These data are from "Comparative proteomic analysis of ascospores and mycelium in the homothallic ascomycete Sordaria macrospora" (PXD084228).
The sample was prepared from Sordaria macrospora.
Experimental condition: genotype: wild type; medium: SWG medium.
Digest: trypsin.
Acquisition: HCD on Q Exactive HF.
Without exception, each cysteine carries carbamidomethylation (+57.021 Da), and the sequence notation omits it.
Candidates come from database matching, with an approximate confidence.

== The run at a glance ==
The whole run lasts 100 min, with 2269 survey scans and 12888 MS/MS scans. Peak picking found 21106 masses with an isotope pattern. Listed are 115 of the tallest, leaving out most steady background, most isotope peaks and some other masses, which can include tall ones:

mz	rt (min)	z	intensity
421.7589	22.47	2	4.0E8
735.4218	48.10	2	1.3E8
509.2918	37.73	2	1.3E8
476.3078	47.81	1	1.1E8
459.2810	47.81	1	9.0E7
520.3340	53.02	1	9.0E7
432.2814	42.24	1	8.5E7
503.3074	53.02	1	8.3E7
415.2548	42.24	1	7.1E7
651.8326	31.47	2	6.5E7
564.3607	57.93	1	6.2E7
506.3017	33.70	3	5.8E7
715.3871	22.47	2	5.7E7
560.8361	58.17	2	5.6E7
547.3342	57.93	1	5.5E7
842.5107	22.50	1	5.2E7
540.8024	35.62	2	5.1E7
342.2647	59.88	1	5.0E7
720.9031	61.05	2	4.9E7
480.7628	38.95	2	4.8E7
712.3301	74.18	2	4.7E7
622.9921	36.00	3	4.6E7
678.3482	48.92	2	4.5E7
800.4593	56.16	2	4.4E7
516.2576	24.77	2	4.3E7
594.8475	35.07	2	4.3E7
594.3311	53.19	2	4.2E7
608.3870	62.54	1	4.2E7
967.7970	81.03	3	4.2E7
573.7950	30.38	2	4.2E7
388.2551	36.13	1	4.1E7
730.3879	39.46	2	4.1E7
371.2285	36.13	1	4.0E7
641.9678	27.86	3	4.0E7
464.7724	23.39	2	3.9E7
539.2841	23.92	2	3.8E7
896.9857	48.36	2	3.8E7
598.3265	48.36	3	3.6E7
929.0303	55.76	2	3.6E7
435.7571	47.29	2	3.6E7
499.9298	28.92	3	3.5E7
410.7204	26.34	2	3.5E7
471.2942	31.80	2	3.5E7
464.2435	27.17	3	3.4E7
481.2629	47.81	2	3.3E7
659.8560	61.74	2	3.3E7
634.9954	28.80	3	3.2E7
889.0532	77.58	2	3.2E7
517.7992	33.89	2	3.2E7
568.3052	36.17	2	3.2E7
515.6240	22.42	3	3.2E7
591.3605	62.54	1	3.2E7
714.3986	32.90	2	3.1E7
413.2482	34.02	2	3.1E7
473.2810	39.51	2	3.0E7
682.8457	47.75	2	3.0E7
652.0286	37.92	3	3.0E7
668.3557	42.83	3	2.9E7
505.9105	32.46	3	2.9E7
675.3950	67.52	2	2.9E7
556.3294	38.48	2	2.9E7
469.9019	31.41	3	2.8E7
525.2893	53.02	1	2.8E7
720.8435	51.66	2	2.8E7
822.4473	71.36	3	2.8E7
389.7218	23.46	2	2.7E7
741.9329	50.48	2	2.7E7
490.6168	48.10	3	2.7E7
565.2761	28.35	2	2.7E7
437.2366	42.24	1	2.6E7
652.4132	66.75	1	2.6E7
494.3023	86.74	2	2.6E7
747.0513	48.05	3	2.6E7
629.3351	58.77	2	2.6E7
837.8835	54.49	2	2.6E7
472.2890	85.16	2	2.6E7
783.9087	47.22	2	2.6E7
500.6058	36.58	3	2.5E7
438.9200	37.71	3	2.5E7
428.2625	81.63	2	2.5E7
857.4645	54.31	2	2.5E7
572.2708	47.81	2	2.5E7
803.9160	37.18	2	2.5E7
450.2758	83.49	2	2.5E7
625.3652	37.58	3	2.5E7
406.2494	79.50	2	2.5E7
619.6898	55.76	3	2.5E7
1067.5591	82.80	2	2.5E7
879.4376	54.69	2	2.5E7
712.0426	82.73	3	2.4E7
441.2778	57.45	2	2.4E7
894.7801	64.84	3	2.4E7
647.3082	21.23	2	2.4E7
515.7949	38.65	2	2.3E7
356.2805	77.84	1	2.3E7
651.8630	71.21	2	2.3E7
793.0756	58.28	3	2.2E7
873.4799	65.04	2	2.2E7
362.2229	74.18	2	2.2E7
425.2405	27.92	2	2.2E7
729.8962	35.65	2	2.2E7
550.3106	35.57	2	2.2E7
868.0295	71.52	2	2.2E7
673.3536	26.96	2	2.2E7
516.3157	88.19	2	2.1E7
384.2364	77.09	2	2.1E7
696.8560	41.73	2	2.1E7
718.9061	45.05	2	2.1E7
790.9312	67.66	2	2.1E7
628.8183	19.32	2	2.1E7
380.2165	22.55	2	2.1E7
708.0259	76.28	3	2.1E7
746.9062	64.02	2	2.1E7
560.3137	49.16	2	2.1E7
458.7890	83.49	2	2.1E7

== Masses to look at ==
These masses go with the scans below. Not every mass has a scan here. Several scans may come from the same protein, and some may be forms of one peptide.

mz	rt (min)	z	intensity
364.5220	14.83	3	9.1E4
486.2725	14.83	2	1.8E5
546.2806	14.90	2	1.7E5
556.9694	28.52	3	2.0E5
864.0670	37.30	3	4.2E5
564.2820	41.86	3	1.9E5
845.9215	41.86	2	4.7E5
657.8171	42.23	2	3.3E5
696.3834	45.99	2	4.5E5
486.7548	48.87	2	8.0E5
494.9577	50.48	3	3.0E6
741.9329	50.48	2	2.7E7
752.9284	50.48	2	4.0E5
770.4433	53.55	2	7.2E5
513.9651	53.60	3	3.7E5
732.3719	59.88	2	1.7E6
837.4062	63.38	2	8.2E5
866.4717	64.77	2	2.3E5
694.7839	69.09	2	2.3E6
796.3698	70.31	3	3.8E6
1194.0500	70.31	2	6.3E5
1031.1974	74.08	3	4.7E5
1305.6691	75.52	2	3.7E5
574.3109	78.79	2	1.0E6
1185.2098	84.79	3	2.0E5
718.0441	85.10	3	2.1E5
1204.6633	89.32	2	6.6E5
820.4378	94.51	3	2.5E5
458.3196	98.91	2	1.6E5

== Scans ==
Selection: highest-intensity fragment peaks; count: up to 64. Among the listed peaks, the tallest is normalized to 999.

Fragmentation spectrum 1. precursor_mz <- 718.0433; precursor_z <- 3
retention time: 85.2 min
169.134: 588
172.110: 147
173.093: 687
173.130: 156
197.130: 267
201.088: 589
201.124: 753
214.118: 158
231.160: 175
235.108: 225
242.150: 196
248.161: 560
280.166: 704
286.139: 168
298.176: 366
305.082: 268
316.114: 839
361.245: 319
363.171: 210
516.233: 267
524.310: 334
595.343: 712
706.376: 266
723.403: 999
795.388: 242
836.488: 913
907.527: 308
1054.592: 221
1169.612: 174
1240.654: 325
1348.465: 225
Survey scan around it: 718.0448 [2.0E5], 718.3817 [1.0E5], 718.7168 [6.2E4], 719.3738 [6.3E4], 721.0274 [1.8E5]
Fragment annotation: y2 +TK at 248.16, y3 +L at 361.25, y4 +Y at 524.31, y5 +A at 595.34, y5^2+ at 298.18, y6 +Q at 723.40, y7 +I at 836.49, y8 +A at 907.53, y9 +F at 1054.59, y10 +D at 1169.61, y11 +A at 1240.65, b2 +AE at 201.09, b3 +D at 316.11, b5 +LS at 516.23, y6-17 at 706.38, b8-18 at 795.39, a2 at 173.09, int PV-28 at 169.13, int LS-28 at 173.13, int PV at 197.13, int LS at 201.12, int AY at 235.11, int IQ at 242.15, int VAD at 286.14
Peptide matches:
1) AEDLSPVTVADFAIQAYLTK: 99%
Source protein: 3'(2'),5'-bisphosphate nucleotidase (SMACR_04112, A0A8S8ZIN2)

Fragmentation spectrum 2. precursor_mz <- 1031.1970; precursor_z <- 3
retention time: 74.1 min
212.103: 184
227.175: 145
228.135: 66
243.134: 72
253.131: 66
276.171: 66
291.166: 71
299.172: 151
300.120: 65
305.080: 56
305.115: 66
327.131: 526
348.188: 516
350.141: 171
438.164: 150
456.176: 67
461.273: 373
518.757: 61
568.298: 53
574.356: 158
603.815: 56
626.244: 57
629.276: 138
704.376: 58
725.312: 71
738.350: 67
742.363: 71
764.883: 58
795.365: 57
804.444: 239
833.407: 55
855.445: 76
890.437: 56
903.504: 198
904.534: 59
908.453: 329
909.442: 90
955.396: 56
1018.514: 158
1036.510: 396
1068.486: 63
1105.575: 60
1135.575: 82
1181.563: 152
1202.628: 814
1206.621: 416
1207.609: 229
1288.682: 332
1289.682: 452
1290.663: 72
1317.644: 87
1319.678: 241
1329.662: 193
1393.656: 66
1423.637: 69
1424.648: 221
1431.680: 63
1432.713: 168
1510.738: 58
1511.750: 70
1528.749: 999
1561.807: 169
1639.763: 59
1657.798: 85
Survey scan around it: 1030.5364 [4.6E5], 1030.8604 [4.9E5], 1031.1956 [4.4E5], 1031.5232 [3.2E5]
Fragment annotation: y3 +SGK at 291.17, y4 +G at 348.19, y5 +I at 461.27, y6 +I at 574.36, y8 +TE at 804.44, y9 +V at 903.50, y11 +SD at 1105.58, y12 +P at 1202.63, y13 +D at 1317.64, y14 +N at 1431.68, y15 +P at 1528.75, y15^2+ at 764.88, y16 +E at 1657.80, b6 at 738.35, b7 +G at 795.37, b8 +I at 908.45, b9 +Q at 1036.51, b9^2+ at 518.76, b10 +V at 1135.58, b10^2+ at 568.30, b11 +A at 1206.62, b11^2+ at 603.82, b12 +L at 1319.68, b14 +LE at 1561.81, y15-18 at 1510.74, y15-17 at 1511.75, y16-18 at 1639.76, b8-18 at 890.44, b9-18 at 1018.51, int PN at 212.10, int LL at 227.18, int QV at 228.14, int LE at 243.13, int FK at 276.17, int GIQ at 299.17, int DPS at 300.12, int PND at 327.13, int EPND at 456.18, int PNDPSD at 626.24, int PSDVTE at 629.28
Peptide matches:
1) GFFKEEGIQVALLEPNDPSDVTEIIGSGK as its M+2 isotope: 99%
Source protein: 4-amino-5-hydroxymethyl-2-methylpyrimidine phosphate synthase (SMACR_07852, A0A8S8ZRN8)

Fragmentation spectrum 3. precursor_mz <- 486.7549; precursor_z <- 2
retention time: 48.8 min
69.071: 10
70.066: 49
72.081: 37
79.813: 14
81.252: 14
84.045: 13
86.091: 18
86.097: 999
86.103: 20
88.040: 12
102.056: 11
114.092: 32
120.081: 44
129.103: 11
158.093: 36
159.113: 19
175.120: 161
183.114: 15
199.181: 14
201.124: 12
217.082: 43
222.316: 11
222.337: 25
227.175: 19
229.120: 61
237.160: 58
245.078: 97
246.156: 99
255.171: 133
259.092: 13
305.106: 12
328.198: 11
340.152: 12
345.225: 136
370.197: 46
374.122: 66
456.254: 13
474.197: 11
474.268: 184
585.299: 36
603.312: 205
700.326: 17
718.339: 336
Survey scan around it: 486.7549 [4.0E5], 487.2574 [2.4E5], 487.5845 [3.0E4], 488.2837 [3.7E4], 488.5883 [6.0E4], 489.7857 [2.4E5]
Fragment annotation: y1 +R at 175.12, y2 +A at 246.16, y3 +V at 345.23, y4 +E at 474.27, y5 +E at 603.31, y6 +D at 718.34, b2 +(fo)-IL at 255.17, b3 +D at 370.20, y1-17 at 158.09, y3-17 at 328.20, y4-18 at 456.25, y5-18 at 585.30, y6-18 at 700.33, b2-18 at 237.16, a1 at 114.09, a2 at 227.18, int LD-28 at 201.12, int DE-28 at 217.08, int LD at 229.12, int DE at 245.08, int EE at 259.09, int DEE at 374.12, imm(V) at 72.08, imm(E-18) at 84.05, imm(L/I) at 86.10, imm(D) at 88.04, imm(E) at 102.06
Peptide matches:
1) (fo)-ILDEEVAR: 85%
2) something unlisted: 15%
Source protein: Adenosylhomocysteinase (SMACR_03032, A0A8S8ZTV9)

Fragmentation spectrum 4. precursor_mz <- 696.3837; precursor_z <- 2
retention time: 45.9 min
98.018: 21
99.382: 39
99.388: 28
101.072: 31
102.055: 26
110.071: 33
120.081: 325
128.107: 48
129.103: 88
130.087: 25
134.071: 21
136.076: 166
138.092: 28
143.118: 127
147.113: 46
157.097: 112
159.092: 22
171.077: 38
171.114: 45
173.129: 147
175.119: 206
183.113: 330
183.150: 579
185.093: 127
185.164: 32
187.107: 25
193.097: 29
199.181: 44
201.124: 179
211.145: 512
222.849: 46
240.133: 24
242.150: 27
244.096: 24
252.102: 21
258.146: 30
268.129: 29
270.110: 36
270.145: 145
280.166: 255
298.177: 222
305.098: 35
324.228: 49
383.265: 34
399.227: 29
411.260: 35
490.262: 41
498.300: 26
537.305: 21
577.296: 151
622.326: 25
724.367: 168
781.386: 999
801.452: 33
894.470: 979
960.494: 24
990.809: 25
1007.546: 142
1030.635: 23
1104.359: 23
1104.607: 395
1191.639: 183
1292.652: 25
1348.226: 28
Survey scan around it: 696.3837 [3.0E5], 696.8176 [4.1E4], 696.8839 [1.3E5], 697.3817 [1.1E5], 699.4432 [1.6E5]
Fragment annotation: y1 +R at 175.12, y4 +SVE at 490.26, y5 +S at 577.30, y6 +F at 724.37, y7 +G at 781.39, y8 +I at 894.47, y9 +I at 1007.55, y10 +P at 1104.61, y11 +S at 1191.64, b2 +VT at 201.12, b2-18 at 183.11, b3-18 at 270.15, a2 at 173.13, int IG-28 at 143.12, int SP-28 at 157.10, int IG at 171.11, int PI-28 at 183.15, int SP at 185.09, int SV at 187.11, int PI at 211.15, int SPI-18 at 280.17, int SPI at 298.18, int PII at 324.23, int TSPI at 399.23, int SPII at 411.26, imm(E) at 102.06, imm(F) at 120.08
Peptide matches:
1) VTSPIIGFSSVER: 99%
Source protein: NADP-dependent oxidoreductase domain-containing protein (SMACR_07934, A0A8S8ZDH5)

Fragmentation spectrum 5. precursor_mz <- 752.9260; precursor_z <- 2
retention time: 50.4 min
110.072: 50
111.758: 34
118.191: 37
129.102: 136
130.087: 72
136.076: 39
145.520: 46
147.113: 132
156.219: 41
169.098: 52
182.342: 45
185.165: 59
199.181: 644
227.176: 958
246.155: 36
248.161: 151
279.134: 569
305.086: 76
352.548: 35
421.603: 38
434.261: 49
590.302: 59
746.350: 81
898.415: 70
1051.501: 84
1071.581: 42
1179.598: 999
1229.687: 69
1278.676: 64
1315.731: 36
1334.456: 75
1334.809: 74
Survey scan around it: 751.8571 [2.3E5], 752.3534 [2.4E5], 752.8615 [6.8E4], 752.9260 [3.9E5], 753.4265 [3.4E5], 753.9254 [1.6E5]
Fragment annotation: y1 +K at 147.11, y2 +T at 248.16, y4 +SV at 434.26, y8 at 898.42, y11 +PAI at 1179.60, y11^2+ at 590.30, y12 +V at 1278.68, b2 +LL at 227.18, b10 at 1071.58, y1-18 at 129.10, y1-17 at 130.09, a2 at 199.18, int PA at 169.10
Peptide matches:
1) LLVPAINVNDSVTK, carrying a sodium ion in place of a proton (+21.982 Da) at an undetermined site: 40%
2) something unlisted: 60%
Source protein: Adenosylhomocysteinase (SMACR_03032, A0A8S8ZTV9), if the peptide is right

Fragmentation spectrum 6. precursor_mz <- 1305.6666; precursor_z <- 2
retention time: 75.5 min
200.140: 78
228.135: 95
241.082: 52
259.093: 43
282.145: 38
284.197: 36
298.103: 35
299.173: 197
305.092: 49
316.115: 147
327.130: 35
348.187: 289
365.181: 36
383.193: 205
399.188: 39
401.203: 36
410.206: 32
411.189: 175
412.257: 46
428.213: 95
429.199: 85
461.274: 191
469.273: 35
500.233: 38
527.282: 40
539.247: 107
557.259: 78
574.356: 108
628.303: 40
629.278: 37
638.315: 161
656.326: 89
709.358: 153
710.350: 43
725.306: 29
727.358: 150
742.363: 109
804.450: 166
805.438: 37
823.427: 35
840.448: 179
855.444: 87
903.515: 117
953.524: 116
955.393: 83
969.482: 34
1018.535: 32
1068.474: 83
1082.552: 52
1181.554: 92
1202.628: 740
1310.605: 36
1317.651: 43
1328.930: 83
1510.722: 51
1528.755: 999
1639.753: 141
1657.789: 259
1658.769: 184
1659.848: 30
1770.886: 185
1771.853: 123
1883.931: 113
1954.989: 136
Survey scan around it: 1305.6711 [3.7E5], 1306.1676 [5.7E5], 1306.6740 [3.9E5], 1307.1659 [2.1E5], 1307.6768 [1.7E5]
Fragment annotation: y4 at 348.19, y5 +I at 461.27, y6 +I at 574.36, y8 +TE at 804.45, y9 +V at 903.52, y10 +D at 1018.54, y12 +PS at 1202.63, y13 +D at 1317.65, y15 +PN at 1528.76, y16 +E at 1657.79, y17 +L at 1770.89, y18 +L at 1883.93, y19 +A at 1954.99, b2 +EE at 259.09, b3 +G at 316.12, b4 +I at 429.20, b5 +Q at 557.26, b6 +V at 656.33, b7 +A at 727.36, b8 +L at 840.45, b9 +L at 953.52, y15-18 at 1510.72, y16-18 at 1639.75, y19-17^2+ at 969.48, b2-18 at 241.08, b3-18 at 298.10, b4-18 at 411.19, b5-18 at 539.25, b6-18 at 638.32, b7-18 at 709.36, b8-17 at 823.43, a4 at 401.20, int QV-28 at 200.14, int QV at 228.14, int VAL at 284.20, int GIQ at 299.17, int PND at 327.13, int PSDV at 399.19, int IQVA at 412.26, int EGIQ at 428.21, int PSDVT at 500.23, int PSDVTE at 629.28
Peptide matches:
1) EEGIQVALLEPNDPSDVTEIIGSGK: 99%
Source protein: 4-amino-5-hydroxymethyl-2-methylpyrimidine phosphate synthase (SMACR_07852, A0A8S8ZRN8)

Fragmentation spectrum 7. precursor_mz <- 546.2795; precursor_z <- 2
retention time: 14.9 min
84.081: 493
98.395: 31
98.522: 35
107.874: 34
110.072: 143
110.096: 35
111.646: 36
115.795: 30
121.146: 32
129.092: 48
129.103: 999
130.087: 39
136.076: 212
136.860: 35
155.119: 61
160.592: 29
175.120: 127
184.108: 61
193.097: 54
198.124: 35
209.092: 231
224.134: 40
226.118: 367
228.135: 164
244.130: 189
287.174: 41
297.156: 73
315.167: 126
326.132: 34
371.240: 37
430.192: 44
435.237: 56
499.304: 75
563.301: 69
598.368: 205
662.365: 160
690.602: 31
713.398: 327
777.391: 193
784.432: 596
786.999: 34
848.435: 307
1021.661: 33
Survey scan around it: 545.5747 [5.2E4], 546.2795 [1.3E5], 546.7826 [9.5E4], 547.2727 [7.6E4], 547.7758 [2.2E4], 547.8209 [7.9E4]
Fragment annotation: y1 +R at 175.12, y3 +M(ox)L at 435.24, y4 +Q at 563.30, y5 +V at 662.37, y6 +D at 777.39, y7 +A at 848.44, b2 +DK at 244.13, b3 +A at 315.17, b4 +D at 430.19, y3-64 at 371.24, y5-64 at 598.37, y6-64 at 713.40, y7-64 at 784.43, b2-18 at 226.12, b3-18 at 297.16, a3 at 287.17, imm(K-17) at 84.08
Peptide matches:
1) DKADVQM(ox)LR: 99%
Source protein: 4-amino-5-hydroxymethyl-2-methylpyrimidine phosphate synthase (SMACR_07852, A0A8S8ZRN8)

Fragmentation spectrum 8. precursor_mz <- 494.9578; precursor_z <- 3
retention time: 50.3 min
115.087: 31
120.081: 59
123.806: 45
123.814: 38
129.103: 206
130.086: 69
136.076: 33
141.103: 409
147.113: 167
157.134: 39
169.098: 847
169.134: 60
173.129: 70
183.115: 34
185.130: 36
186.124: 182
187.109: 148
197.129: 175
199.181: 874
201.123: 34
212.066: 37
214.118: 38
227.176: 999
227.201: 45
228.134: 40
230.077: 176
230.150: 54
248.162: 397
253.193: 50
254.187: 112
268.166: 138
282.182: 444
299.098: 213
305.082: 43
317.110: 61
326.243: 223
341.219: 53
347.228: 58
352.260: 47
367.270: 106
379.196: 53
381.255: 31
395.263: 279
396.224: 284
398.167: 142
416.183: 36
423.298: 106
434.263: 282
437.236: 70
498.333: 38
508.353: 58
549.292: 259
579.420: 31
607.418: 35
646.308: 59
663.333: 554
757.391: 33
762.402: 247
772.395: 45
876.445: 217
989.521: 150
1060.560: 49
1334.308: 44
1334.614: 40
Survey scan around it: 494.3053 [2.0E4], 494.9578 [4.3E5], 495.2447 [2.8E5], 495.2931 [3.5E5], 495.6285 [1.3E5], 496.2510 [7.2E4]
Fragment annotation: y1 +K at 147.11, y2 +T at 248.16, y3 +V at 347.23, y4 +S at 434.26, y5 +D at 549.29, y6 +N at 663.33, y7 +V at 762.40, y8 +N at 876.45, y9 +I at 989.52, y10 +A at 1060.56, b2 +LL at 227.18, b3 +V at 326.24, b4 +P at 423.30, b6 +AI at 607.42, y1-18 at 129.10, y1-17 at 130.09, y2-18 at 230.15, y6-17 at 646.31, a2 at 199.18, a6 at 579.42, int PA-28 at 141.10, int AI-28 at 157.13, int PA at 169.10, int VP-28 at 169.13, int VT-28 at 173.13, int VT-18 at 183.12, int AI at 185.13, int NV-28 at 186.12, int SV at 187.11, int VP at 197.13, int VT at 201.12, int NV at 214.12, int IN at 228.13, int ND at 230.08, int VPA at 268.17, int PAI at 282.18, int NDS-18 at 299.10, int NDS at 317.11, int PAIN at 396.22
Peptide matches:
1) LLVPAINVNDSVTK: 99%
Source protein: Adenosylhomocysteinase (SMACR_03032, A0A8S8ZTV9)

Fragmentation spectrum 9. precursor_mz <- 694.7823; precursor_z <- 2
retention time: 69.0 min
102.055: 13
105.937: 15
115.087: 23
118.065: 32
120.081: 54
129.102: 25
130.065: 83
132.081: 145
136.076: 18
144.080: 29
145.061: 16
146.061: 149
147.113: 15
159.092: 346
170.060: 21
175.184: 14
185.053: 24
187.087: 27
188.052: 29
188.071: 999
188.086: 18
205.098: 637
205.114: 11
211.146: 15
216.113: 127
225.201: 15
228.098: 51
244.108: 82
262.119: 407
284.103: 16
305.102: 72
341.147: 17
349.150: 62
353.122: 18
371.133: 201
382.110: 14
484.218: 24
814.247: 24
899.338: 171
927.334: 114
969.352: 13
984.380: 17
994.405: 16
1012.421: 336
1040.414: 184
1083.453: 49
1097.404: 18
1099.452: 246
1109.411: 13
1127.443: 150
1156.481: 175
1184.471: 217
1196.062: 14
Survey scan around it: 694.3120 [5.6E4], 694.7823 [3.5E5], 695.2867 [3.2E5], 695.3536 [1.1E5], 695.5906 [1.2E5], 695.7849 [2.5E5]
Fragment annotation: -
Peptide matches: none found

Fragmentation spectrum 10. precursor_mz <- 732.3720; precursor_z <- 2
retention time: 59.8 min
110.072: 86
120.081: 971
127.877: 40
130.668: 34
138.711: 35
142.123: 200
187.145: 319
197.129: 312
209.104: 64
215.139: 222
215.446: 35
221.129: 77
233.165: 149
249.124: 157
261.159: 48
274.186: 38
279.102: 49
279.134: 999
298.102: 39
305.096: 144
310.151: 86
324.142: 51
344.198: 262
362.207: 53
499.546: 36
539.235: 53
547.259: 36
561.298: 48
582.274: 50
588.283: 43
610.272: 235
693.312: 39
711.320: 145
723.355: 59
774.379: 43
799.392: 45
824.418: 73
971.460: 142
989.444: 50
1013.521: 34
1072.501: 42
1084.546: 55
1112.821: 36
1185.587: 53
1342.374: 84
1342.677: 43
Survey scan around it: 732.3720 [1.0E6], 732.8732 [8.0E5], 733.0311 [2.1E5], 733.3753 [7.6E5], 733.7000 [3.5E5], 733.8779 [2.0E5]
Fragment annotation: y2 +PY at 279.13, y5 +HAT at 588.28, y8 +TNW at 989.44, b2 +IT at 215.14, b3 +F at 362.21, b8 at 1013.52, b9 +A at 1084.55, b10 +T at 1185.59, b2-18 at 197.13, b3-18 at 344.20, a2 at 187.15, precursor-18^2+ at 723.36, int HA at 209.10, int TF-28 at 221.13, int FL-28 at 233.17, int TF at 249.12, int FL at 261.16, int HAT at 310.15, int WH at 324.14, int TNWH at 539.24, imm(H) at 110.07, imm(F) at 120.08
Peptide matches:
1) ITFLTNWHATPY: 99%
Source protein: 4-amino-5-hydroxymethyl-2-methylpyrimidine phosphate synthase (SMACR_07852, A0A8S8ZRN8)

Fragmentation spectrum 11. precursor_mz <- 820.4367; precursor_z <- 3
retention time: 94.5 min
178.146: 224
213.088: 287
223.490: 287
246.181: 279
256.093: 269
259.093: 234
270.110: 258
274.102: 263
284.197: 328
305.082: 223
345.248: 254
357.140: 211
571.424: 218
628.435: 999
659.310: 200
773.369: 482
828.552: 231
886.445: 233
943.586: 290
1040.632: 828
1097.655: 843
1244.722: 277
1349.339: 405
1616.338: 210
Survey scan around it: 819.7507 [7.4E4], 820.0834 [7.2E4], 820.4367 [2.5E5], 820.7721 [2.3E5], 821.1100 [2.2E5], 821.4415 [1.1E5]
Fragment annotation: y2 +VK at 246.18, y3 +V at 345.25, y5 +IL at 571.42, y6 +G at 628.44, y8 +SL at 828.55, y9 +D at 943.59, y10 +P at 1040.63, y11 +G at 1097.66, y12 +F at 1244.72, b3 +N(deam)GT at 274.10, b8 at 773.37, b9 +L at 886.45, b3-18 at 256.09, int PD at 213.09, int EE at 259.09, int GPD at 270.11, int LGI at 284.20, int GPDS at 357.14
Peptide matches:
1) N(deam)GTVSLEALEEAFGPDSLGILVVK: 95%
Source protein: Clavaminate synthase-like protein (SMACR_05800, A0A8S8ZLS0)

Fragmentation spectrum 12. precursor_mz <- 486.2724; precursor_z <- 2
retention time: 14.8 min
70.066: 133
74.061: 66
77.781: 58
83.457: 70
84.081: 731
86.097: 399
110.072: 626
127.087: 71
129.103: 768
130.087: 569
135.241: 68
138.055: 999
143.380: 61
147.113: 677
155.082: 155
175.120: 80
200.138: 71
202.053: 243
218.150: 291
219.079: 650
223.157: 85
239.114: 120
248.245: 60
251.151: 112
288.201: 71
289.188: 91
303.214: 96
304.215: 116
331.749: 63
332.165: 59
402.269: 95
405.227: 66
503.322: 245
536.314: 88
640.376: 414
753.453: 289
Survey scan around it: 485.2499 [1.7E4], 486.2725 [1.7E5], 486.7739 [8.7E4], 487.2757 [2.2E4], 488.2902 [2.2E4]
Fragment annotation: y1 +K at 147.11, y2 +A at 218.15, y3 +A at 289.19, y4 +L at 402.27, y5 +T at 503.32, y6 +H at 640.38, y7 +I at 753.45, b2 +AM(ox) at 219.08, b3 +I at 332.17, y1-18 at 129.10, y1-17 at 130.09, y2-18 at 200.14, b2-64 at 155.08, b4-64 at 405.23, int HT at 239.11, int IH at 251.15, imm(T) at 74.06, imm(K-17) at 84.08, imm(L/I) at 86.10, imm(H) at 110.07
Peptide matches:
1) AM(ox)IHTLAAK: 99%
Source protein: 4-amino-5-hydroxymethyl-2-methylpyrimidine phosphate synthase (SMACR_07852, A0A8S8ZRN8)

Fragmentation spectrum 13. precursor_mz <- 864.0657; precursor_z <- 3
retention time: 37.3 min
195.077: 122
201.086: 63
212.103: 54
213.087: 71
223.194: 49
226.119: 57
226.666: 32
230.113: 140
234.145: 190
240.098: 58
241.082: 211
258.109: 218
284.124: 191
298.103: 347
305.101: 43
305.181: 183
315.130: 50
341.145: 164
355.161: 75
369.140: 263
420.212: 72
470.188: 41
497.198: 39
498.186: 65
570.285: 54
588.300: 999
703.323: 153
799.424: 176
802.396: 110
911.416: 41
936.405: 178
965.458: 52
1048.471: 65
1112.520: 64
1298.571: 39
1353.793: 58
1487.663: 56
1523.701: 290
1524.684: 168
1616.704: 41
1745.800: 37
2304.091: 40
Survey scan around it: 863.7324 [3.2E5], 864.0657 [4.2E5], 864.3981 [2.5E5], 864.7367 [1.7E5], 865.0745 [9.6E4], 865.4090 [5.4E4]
Fragment annotation: -
Peptide matches: no peptide assigned

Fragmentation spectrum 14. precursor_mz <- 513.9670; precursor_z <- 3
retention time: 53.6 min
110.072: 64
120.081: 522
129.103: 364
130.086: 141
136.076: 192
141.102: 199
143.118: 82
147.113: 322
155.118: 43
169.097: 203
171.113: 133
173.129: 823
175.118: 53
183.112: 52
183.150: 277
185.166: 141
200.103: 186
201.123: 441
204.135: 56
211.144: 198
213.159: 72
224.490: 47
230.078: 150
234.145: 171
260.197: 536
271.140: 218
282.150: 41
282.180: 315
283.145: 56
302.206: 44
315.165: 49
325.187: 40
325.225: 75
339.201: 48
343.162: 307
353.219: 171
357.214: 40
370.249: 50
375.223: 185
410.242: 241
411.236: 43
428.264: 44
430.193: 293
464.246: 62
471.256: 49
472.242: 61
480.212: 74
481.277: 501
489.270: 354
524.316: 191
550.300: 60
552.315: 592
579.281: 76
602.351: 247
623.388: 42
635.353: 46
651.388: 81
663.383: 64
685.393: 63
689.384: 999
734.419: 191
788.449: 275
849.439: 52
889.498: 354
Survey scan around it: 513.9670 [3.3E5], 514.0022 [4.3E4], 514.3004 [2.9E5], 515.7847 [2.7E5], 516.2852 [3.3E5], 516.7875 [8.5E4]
Fragment annotation: y1 +K at 147.11, y2 +L at 260.20, y3 +D at 375.22, y4 +N at 489.27, y5 +L at 602.35, y6 +S at 689.38, y7 +V at 788.45, y8 +T at 889.50, b2 +AP at 169.10, b3 +I at 282.18, b4 +A at 353.22, b5 +Q at 481.28, b6 +A at 552.32, b7 +V at 651.39, y1-18 at 129.10, y1-17 at 130.09, y3-18 at 357.21, y4-18 at 471.26, y4-17 at 472.24, b5-17 at 464.25, b8-18 at 734.42, a2 at 141.10, a4 at 325.23, a6 at 524.32, a7 at 623.39, int AV-28 at 143.12, int AV at 171.11, int VT-28 at 173.13, int VT-18 at 183.11, int PI-28 at 183.15, int AQ at 200.10, int VT at 201.12, int PI at 211.14, int ND at 230.08, int AQA at 271.14, int SLN at 315.17, int LND at 343.16, int PIAQ at 410.24, int SLND at 430.19
Peptide matches:
1) APIAQAVTVSLNDLK: 99%
Source protein: Clavaminate synthase-like protein (SMACR_05800, A0A8S8ZLS0)

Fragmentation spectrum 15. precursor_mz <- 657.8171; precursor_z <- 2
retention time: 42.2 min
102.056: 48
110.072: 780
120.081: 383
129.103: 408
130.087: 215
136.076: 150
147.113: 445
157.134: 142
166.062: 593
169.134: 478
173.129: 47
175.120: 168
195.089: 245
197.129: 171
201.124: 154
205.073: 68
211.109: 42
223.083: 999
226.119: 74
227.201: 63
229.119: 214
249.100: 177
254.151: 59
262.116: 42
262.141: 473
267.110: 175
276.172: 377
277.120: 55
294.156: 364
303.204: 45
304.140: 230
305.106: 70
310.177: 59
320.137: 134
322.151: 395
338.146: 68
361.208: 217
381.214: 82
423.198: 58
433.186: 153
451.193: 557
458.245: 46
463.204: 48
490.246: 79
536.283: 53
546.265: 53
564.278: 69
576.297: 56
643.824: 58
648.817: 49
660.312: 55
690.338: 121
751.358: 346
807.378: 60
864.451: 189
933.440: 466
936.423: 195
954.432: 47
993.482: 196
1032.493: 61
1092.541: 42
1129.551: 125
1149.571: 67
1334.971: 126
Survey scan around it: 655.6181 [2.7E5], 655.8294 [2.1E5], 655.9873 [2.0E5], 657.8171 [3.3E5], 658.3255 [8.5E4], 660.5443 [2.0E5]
Fragment annotation: y1 +K at 147.11, y2 +D at 262.14, y3 +V at 361.21, y4 +E at 490.25, y7 +GGF at 751.36, y8 +I at 864.45, y9 +E at 993.48, y10 +V at 1092.54, y11 +G at 1149.57, b1 +(fo)-H at 166.06, b2 +G at 223.08, b3 +V at 322.15, b4 +E at 451.19, b5 +I at 564.28, b9 at 954.43, y1-18 at 129.10, y1-17 at 130.09, b2-18 at 205.07, b3-18 at 304.14, b4-18 at 433.19, b5-18 at 546.27, b7-18 at 660.31, b8-18 at 807.38, b9-18 at 936.42, a2 at 195.09, a3 at 294.16, a4 at 423.20, a5 at 536.28, precursor-18^2+ at 648.82, int VE-28 at 201.12, int VE-18 at 211.11, int VE at 229.12, int FE at 277.12, imm(E) at 102.06, imm(H) at 110.07, imm(F) at 120.08
Peptide matches:
1) (fo)-HGVEIGGFEVDK: 90%
Source protein: N-acetyltransferase domain-containing protein (SMACR_01258, A0A8S8ZUM6)

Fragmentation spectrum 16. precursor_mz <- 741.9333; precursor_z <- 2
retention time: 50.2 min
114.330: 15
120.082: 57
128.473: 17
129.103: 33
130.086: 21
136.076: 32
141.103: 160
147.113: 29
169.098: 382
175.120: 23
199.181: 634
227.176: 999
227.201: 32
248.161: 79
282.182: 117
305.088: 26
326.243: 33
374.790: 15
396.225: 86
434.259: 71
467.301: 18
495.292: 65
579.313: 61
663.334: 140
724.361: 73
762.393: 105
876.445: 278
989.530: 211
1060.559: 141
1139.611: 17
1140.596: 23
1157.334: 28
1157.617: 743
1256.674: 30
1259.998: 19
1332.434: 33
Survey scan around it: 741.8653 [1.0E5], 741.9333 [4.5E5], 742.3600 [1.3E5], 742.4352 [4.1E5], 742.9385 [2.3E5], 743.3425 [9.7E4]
The same neutral mass as scan 8, at another charge and at about the same time. Recurring here: scan 8's y1, y2, y4, y6, y7, y8, y9 and y10.
Fragment annotation: y1 +K at 147.11, y2 +T at 248.16, y4 +SV at 434.26, y6 +ND at 663.33, y7 +V at 762.39, y8 +N at 876.45, y9 +I at 989.53, y10 +A at 1060.56, y11 +P at 1157.62, y11^2+ at 579.31, y12 +V at 1256.67, b2 +LL at 227.18, b3 +V at 326.24, y1-18 at 129.10, y1-17 at 130.09, y11-18 at 1139.61, y11-17 at 1140.60, a2 at 199.18, int PA-28 at 141.10, int PA at 169.10, int PAI at 282.18, int PAIN at 396.23, int PAINV at 495.29
Peptide matches:
1) LLVPAINVNDSVTK: 99%
Source protein: Adenosylhomocysteinase (SMACR_03032, A0A8S8ZTV9)

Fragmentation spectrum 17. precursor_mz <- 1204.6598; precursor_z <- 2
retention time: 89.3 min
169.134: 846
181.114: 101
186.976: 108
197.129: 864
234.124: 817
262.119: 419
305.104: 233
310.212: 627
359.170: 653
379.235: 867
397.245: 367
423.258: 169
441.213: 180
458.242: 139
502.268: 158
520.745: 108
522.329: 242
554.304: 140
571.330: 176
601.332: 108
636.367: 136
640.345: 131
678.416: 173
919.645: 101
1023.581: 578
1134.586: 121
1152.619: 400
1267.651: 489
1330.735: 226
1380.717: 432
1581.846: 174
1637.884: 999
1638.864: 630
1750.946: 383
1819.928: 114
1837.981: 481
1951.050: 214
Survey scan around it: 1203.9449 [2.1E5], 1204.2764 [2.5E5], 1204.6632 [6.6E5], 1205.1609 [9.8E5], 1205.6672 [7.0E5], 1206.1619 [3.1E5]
Fragment annotation: y3 +YLK at 423.26, y4 +V at 522.33, y6 +GV at 678.42, y9 +PFT at 1023.58, y10 +E at 1152.62, y11 +D at 1267.65, y12 +L at 1380.72, y15 +GSL at 1637.88, y16 +I at 1750.95, y17 +S at 1837.98, y18 +L at 1951.05, b2 +NF at 262.12, b3 +P at 359.17, b4 +V at 458.24, b5 +L at 571.33, b4-17 at 441.21, b5-17 at 554.30, b6-18 at 640.35, a2 at 234.12, int PV-28 at 169.13, int PV at 197.13, int PVL at 310.21, int PVLS at 397.25, int PFTGVV at 601.33
Peptide matches:
1) NFPVLSIGSLLDEPFTGVVYLK: 99%
Source protein: 4-amino-5-hydroxymethyl-2-methylpyrimidine phosphate synthase (SMACR_07852, A0A8S8ZRN8)

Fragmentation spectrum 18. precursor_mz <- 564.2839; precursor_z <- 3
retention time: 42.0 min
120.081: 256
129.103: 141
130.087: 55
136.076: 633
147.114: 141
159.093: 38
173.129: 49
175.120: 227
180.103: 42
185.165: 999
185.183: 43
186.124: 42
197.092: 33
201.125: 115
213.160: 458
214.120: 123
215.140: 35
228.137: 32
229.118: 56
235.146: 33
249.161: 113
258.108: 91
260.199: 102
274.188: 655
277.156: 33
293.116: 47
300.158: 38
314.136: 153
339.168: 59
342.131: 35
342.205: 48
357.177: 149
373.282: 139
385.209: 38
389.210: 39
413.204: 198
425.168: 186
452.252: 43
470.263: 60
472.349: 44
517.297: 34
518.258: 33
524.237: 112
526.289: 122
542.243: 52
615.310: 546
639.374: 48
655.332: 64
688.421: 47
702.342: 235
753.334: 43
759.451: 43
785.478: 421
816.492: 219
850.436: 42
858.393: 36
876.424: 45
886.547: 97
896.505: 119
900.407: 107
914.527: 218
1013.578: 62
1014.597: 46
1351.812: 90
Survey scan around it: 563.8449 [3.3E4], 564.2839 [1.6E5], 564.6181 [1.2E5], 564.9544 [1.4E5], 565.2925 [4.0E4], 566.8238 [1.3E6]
Fragment annotation: y1 +R at 175.12, y2 +V at 274.19, y3 +D at 389.21, y4 +E at 518.26, y5 +P at 615.31, y6 +S at 702.34, b2 +QE at 258.11, b3 +V at 357.18, b4 +I at 470.26, b3-18 at 339.17, b4-18 at 452.25, b7-18 at 858.39, int SPE at 314.14, int PED at 342.13, imm(Y) at 136.08
Peptide matches:
1) QEVIYENLSPEDVR: 99%
Source protein: N-acetyltransferase domain-containing protein (SMACR_01258, A0A8S8ZUM6)
Likely also present: IVEPTDVILK/2 at m/z 563.84, with y1 at 147.11, b2 at 213.16, y2 at 260.20, b3 at 342.21, y3 at 373.28, y4 at 472.35, b6 at 655.33, y6 at 688.42, y7 at 785.48, y8 at 914.53

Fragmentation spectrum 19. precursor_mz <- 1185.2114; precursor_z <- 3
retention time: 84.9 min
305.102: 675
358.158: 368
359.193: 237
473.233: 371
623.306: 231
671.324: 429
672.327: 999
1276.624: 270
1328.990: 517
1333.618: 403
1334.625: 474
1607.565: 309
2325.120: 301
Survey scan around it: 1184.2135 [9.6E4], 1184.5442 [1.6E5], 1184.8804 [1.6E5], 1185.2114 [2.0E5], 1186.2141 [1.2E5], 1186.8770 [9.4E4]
Fragment annotation: y3 +PDK at 359.19, y4 +N at 473.23, y6 +AQ at 672.33, y11 at 1276.62, y12 +G at 1333.62, b3 +IDE at 358.16, b6 +LAE at 671.32, y12 M+1 at 1334.63
Peptide matches:
1) IDELAELGCCCFCSILYIGNETFIAQNPDK as its M+3 isotope: 55%
2) something unlisted: 45%
Source protein: 4-amino-5-hydroxymethyl-2-methylpyrimidine phosphate synthase (SMACR_07852, A0A8S8ZRN8), if the peptide is right

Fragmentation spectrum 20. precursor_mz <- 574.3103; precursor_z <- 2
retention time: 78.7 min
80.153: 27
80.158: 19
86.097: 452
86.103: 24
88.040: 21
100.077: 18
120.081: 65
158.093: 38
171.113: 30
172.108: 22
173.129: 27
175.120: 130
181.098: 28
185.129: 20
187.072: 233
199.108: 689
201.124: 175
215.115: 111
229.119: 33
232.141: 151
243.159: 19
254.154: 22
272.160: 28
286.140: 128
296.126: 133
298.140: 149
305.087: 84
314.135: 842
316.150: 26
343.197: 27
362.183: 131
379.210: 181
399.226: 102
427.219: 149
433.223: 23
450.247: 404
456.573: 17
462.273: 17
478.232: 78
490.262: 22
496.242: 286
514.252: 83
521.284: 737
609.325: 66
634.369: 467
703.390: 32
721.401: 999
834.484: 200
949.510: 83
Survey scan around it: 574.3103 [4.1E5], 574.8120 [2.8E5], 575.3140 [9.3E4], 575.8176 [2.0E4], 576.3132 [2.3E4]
Fragment annotation: y1 +R at 175.12, y2 +G at 232.14, y3 +F at 379.21, y4 +A at 450.25, y5 +A at 521.28, y6 +L at 634.37, y7 +S at 721.40, y8 +L at 834.48, y9 +D at 949.51, b2 +(fo)-VA at 199.11, b3 +D at 314.14, b4 +L at 427.22, b5 +S at 514.25, y1-17 at 158.09, y2-17 at 215.12, y3-17 at 362.18, y4-17 at 433.22, y7-18 at 703.39, b2-18 at 181.10, b3-18 at 296.13, b5-18 at 496.24, b6-18 at 609.33, a1 at 100.08, a2 at 171.11, a3 at 286.14, a4 at 399.23, int LS-28 at 173.13, int LA at 185.13, int AD at 187.07, int LS at 201.12, int DL at 229.12, int SLA at 272.16, int DLS-18 at 298.14, int DLS at 316.15, int SLAA at 343.20, imm(L/I) at 86.10, imm(D) at 88.04, imm(F) at 120.08
Peptide matches:
1) (fo)-VADLSLAAFGR: 90%
Source protein: Adenosylhomocysteinase (SMACR_03032, A0A8S8ZTV9)

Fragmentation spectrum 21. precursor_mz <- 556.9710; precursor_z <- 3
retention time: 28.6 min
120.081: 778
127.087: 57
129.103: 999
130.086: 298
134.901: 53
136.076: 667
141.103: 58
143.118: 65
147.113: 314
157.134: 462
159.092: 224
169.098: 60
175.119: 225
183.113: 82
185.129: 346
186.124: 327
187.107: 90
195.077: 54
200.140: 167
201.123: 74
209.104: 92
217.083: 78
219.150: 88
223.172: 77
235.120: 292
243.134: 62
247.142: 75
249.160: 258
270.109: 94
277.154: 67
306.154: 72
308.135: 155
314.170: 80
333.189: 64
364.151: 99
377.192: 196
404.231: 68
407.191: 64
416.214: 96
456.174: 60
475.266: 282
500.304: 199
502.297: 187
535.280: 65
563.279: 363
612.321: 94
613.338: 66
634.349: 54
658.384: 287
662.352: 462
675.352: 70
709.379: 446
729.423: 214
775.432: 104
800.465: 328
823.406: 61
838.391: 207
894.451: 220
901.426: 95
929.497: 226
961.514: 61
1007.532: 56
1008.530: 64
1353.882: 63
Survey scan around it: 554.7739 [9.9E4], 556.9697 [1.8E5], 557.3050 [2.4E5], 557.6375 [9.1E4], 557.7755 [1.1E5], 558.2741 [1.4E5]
Fragment annotation: y1 +K at 147.11, y2 +W at 333.19, y3 +A at 404.23, y4 +A at 475.27, y5 +H at 612.32, y6 +P at 709.38, y7 +N at 823.41, y8 +A at 894.45, y9 +L at 1007.53, b2 +KA at 200.14, b4 +TD at 416.21, b5 +F at 563.28, b6 +V at 662.35, b7 +L at 775.43, y1-18 at 129.10, y1-17 at 130.09, b2-17 at 183.11, int PHA at 306.15, int TDF at 364.15, int PHAA at 377.19, imm(F) at 120.08, imm(W) at 159.09, y9 M+1 at 1008.53
Peptide matches:
1) KATDFVLANPHAAWK: 99%
Source protein: 4-amino-5-hydroxymethyl-2-methylpyrimidine phosphate synthase (SMACR_07852, A0A8S8ZRN8)

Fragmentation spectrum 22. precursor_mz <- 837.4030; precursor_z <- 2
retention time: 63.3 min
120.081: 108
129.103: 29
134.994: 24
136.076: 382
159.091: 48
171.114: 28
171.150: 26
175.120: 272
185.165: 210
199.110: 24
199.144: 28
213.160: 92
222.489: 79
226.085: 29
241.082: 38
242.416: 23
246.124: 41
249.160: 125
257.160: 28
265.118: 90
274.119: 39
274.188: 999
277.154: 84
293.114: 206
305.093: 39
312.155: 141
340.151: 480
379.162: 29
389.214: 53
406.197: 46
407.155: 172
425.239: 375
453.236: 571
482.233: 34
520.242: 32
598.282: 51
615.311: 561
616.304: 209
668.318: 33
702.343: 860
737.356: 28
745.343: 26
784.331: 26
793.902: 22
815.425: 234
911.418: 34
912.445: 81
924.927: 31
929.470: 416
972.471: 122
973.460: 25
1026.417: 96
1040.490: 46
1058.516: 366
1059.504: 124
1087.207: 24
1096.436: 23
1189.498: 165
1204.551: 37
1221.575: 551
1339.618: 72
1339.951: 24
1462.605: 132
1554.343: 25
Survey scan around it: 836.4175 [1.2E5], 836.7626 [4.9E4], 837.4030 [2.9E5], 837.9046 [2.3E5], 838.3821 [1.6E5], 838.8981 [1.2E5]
Against scan 18, this peptide measures about 17.04 Da lighter. Shared peaks include that scan's y1, y2, y3, y5 and y6. Moved by the same mass: scan 18's b4 to 453.24.
Fragment annotation: y1 +R at 175.12, y2 +V at 274.19, y3 +D at 389.21, y5 +PE at 615.31, y6 +S at 702.34, y7 +L at 815.43, y8 +N at 929.47, y9 +E at 1058.52, y10 +Y at 1221.58, b2 +(pyro)-QE at 241.08, b3 +V at 340.15, b4 +I at 453.24, b5 +Y at 616.30, b6 +E at 745.34, b8 +NL at 972.47, b9 +S at 1059.50, y2-17 at 257.16, y8-17 at 912.45, y10-17 at 1204.55, b5-18 at 598.28, a3 at 312.16, a4 at 425.24, int VI-28 at 185.17, int VI at 213.16, int IY-28 at 249.16, int YE-28 at 265.12, int IY at 277.15, int YE at 293.11, int IYE at 406.20, int YEN at 407.16, int IYEN at 520.24, imm(Y) at 136.08
Peptide matches:
1) (pyro)-QEVIYENLSPEDVR: 99%
Source protein: N-acetyltransferase domain-containing protein (SMACR_01258, A0A8S8ZUM6)

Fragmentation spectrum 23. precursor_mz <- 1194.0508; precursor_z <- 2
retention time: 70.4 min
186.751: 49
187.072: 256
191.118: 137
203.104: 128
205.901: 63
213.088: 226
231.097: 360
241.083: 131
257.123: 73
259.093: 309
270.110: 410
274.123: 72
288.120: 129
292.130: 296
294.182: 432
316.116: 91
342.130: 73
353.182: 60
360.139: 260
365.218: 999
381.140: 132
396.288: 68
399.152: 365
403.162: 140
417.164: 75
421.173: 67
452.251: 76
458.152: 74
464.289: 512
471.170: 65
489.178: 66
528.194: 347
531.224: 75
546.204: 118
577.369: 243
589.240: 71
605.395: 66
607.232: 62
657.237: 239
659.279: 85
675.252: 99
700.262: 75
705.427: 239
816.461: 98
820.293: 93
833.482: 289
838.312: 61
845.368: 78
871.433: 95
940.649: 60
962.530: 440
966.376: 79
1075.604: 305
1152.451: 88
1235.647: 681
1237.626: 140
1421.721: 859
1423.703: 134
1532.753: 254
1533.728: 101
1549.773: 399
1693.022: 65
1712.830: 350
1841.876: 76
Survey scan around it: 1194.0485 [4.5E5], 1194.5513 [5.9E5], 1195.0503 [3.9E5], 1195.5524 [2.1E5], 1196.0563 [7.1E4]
Fragment annotation: y2 +FK at 294.18, y3 +A at 365.22, y4 +V at 464.29, y5 +L at 577.37, y6 +Q at 705.43, y7 +Q at 833.48, y8 +E at 962.53, y9 +L at 1075.60, y10 +C at 1235.65, y11 +W at 1421.72, y12 +Q at 1549.77, y13 +Y at 1712.83, y14 +E at 1841.88, b2 +GE at 187.07, b3 +T at 288.12, b4 +E at 417.16, b5 +E at 546.20, b6 +E at 675.25, b7 +Y at 838.31, b8 +Q at 966.38, b9 +W at 1152.45, y7-17 at 816.46, y12-17 at 1532.75, b3-18 at 270.11, b4-18 at 399.15, b5-18 at 528.19, b6-18 at 657.24, b7-18 at 820.29, int ET-28 at 203.10, int ET-18 at 213.09, int ET at 231.10, int EE-18 at 241.08, int QQ at 257.12, int EE at 259.09, int CL at 274.12, int YQ at 292.13, int ETE-18 at 342.13, int ETE at 360.14, int CLE at 403.16, int EYQ at 421.17, int CLEQ at 531.22, int WCLE at 589.24
Peptide matches:
1) GETEEEYQWCLEQQLVAFK: 99%
Source protein: Adenosylhomocysteinase (SMACR_03032, A0A8S8ZTV9)

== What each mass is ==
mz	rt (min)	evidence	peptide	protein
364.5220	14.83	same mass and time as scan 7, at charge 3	DKADVQM(ox)LR	4-amino-5-hydroxymethyl-2-methylpyrimidine phosphate synthase (A0A8S8ZRN8)
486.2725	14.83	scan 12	AM(ox)IHTLAAK	4-amino-5-hydroxymethyl-2-methylpyrimidine phosphate synthase (A0A8S8ZRN8)
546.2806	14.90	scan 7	DKADVQM(ox)LR	4-amino-5-hydroxymethyl-2-methylpyrimidine phosphate synthase (A0A8S8ZRN8)
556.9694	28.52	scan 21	KATDFVLANPHAAWK	4-amino-5-hydroxymethyl-2-methylpyrimidine phosphate synthase (A0A8S8ZRN8)
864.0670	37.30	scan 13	not assigned	-
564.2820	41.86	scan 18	QEVIYENLSPEDVR	N-acetyltransferase domain-containing protein (A0A8S8ZUM6)
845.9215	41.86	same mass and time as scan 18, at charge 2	QEVIYENLSPEDVR	N-acetyltransferase domain-containing protein (A0A8S8ZUM6)
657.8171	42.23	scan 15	(fo)-HGVEIGGFEVDK	N-acetyltransferase domain-containing protein (A0A8S8ZUM6)
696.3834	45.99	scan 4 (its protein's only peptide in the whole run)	VTSPIIGFSSVER	NADP-dependent oxidoreductase domain-containing protein (A0A8S8ZDH5) (rests on one peptide)
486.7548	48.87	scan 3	(fo)-ILDEEVAR	Adenosylhomocysteinase (A0A8S8ZTV9)
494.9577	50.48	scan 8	LLVPAINVNDSVTK	Adenosylhomocysteinase (A0A8S8ZTV9)
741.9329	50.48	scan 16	LLVPAINVNDSVTK	Adenosylhomocysteinase (A0A8S8ZTV9)
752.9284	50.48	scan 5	LLVPAINVNDSVTK with a sodium ion in place of a proton (+21.982 Da); the site is not settled (only a guess)	Adenosylhomocysteinase (A0A8S8ZTV9), if the peptide is right
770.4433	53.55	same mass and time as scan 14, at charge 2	APIAQAVTVSLNDLK	Clavaminate synthase-like protein (A0A8S8ZLS0)
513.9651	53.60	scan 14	APIAQAVTVSLNDLK	Clavaminate synthase-like protein (A0A8S8ZLS0)
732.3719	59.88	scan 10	ITFLTNWHATPY	4-amino-5-hydroxymethyl-2-methylpyrimidine phosphate synthase (A0A8S8ZRN8)
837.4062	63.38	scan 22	(pyro)-QEVIYENLSPEDVR	N-acetyltransferase domain-containing protein (A0A8S8ZUM6)
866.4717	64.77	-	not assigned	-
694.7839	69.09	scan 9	not assigned	-
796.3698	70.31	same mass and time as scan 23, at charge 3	GETEEEYQWCLEQQLVAFK	Adenosylhomocysteinase (A0A8S8ZTV9)
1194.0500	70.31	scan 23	GETEEEYQWCLEQQLVAFK	Adenosylhomocysteinase (A0A8S8ZTV9)
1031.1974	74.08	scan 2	GFFKEEGIQVALLEPNDPSDVTEIIGSGK as its M+2 isotope	4-amino-5-hydroxymethyl-2-methylpyrimidine phosphate synthase (A0A8S8ZRN8)
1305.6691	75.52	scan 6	EEGIQVALLEPNDPSDVTEIIGSGK	4-amino-5-hydroxymethyl-2-methylpyrimidine phosphate synthase (A0A8S8ZRN8)
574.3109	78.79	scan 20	(fo)-VADLSLAAFGR	Adenosylhomocysteinase (A0A8S8ZTV9)
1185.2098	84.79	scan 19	IDELAELGCCCFCSILYIGNETFIAQNPDK as its M+3 isotope (uncertain)	4-amino-5-hydroxymethyl-2-methylpyrimidine phosphate synthase (A0A8S8ZRN8), if the peptide is right
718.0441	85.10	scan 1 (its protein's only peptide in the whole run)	AEDLSPVTVADFAIQAYLTK	3'(2'),5'-bisphosphate nucleotidase (A0A8S8ZIN2) (rests on one peptide)
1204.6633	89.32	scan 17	NFPVLSIGSLLDEPFTGVVYLK	4-amino-5-hydroxymethyl-2-methylpyrimidine phosphate synthase (A0A8S8ZRN8)
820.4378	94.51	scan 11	N(deam)GTVSLEALEEAFGPDSLGILVVK	Clavaminate synthase-like protein (A0A8S8ZLS0)
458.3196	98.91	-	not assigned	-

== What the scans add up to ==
- Scans 2, 6, 7, 10, 12, 17 and 21: 7 peptides of 4-amino-5-hydroxymethyl-2-methylpyrimidine phosphate synthase (SMACR_07852, A0A8S8ZRN8). These scans cover residues 6-17, 28-56, 63-71, 74-95, 178-186 and 226-240 of its 340 residues. Scan 19 may belong here too.
- Scans 3, 8, 16, 20 and 23: 4 peptides of Adenosylhomocysteinase (SMACR_03032, A0A8S8ZTV9). These scans cover residues 10-20, 105-123, 176-189 and 406-413 of its 449 residues. Scan 5 may belong here too.
- Scans 11 and 14: 2 peptides of Clavaminate synthase-like protein (SMACR_05800, A0A8S8ZLS0). These scans cover residues 2-40 of its 365 residues.
- Scans 15, 18 and 22: 2 peptides of N-acetyltransferase domain-containing protein (SMACR_01258, A0A8S8ZUM6). These scans cover residues 599-612 and 819-830 of its 871 residues.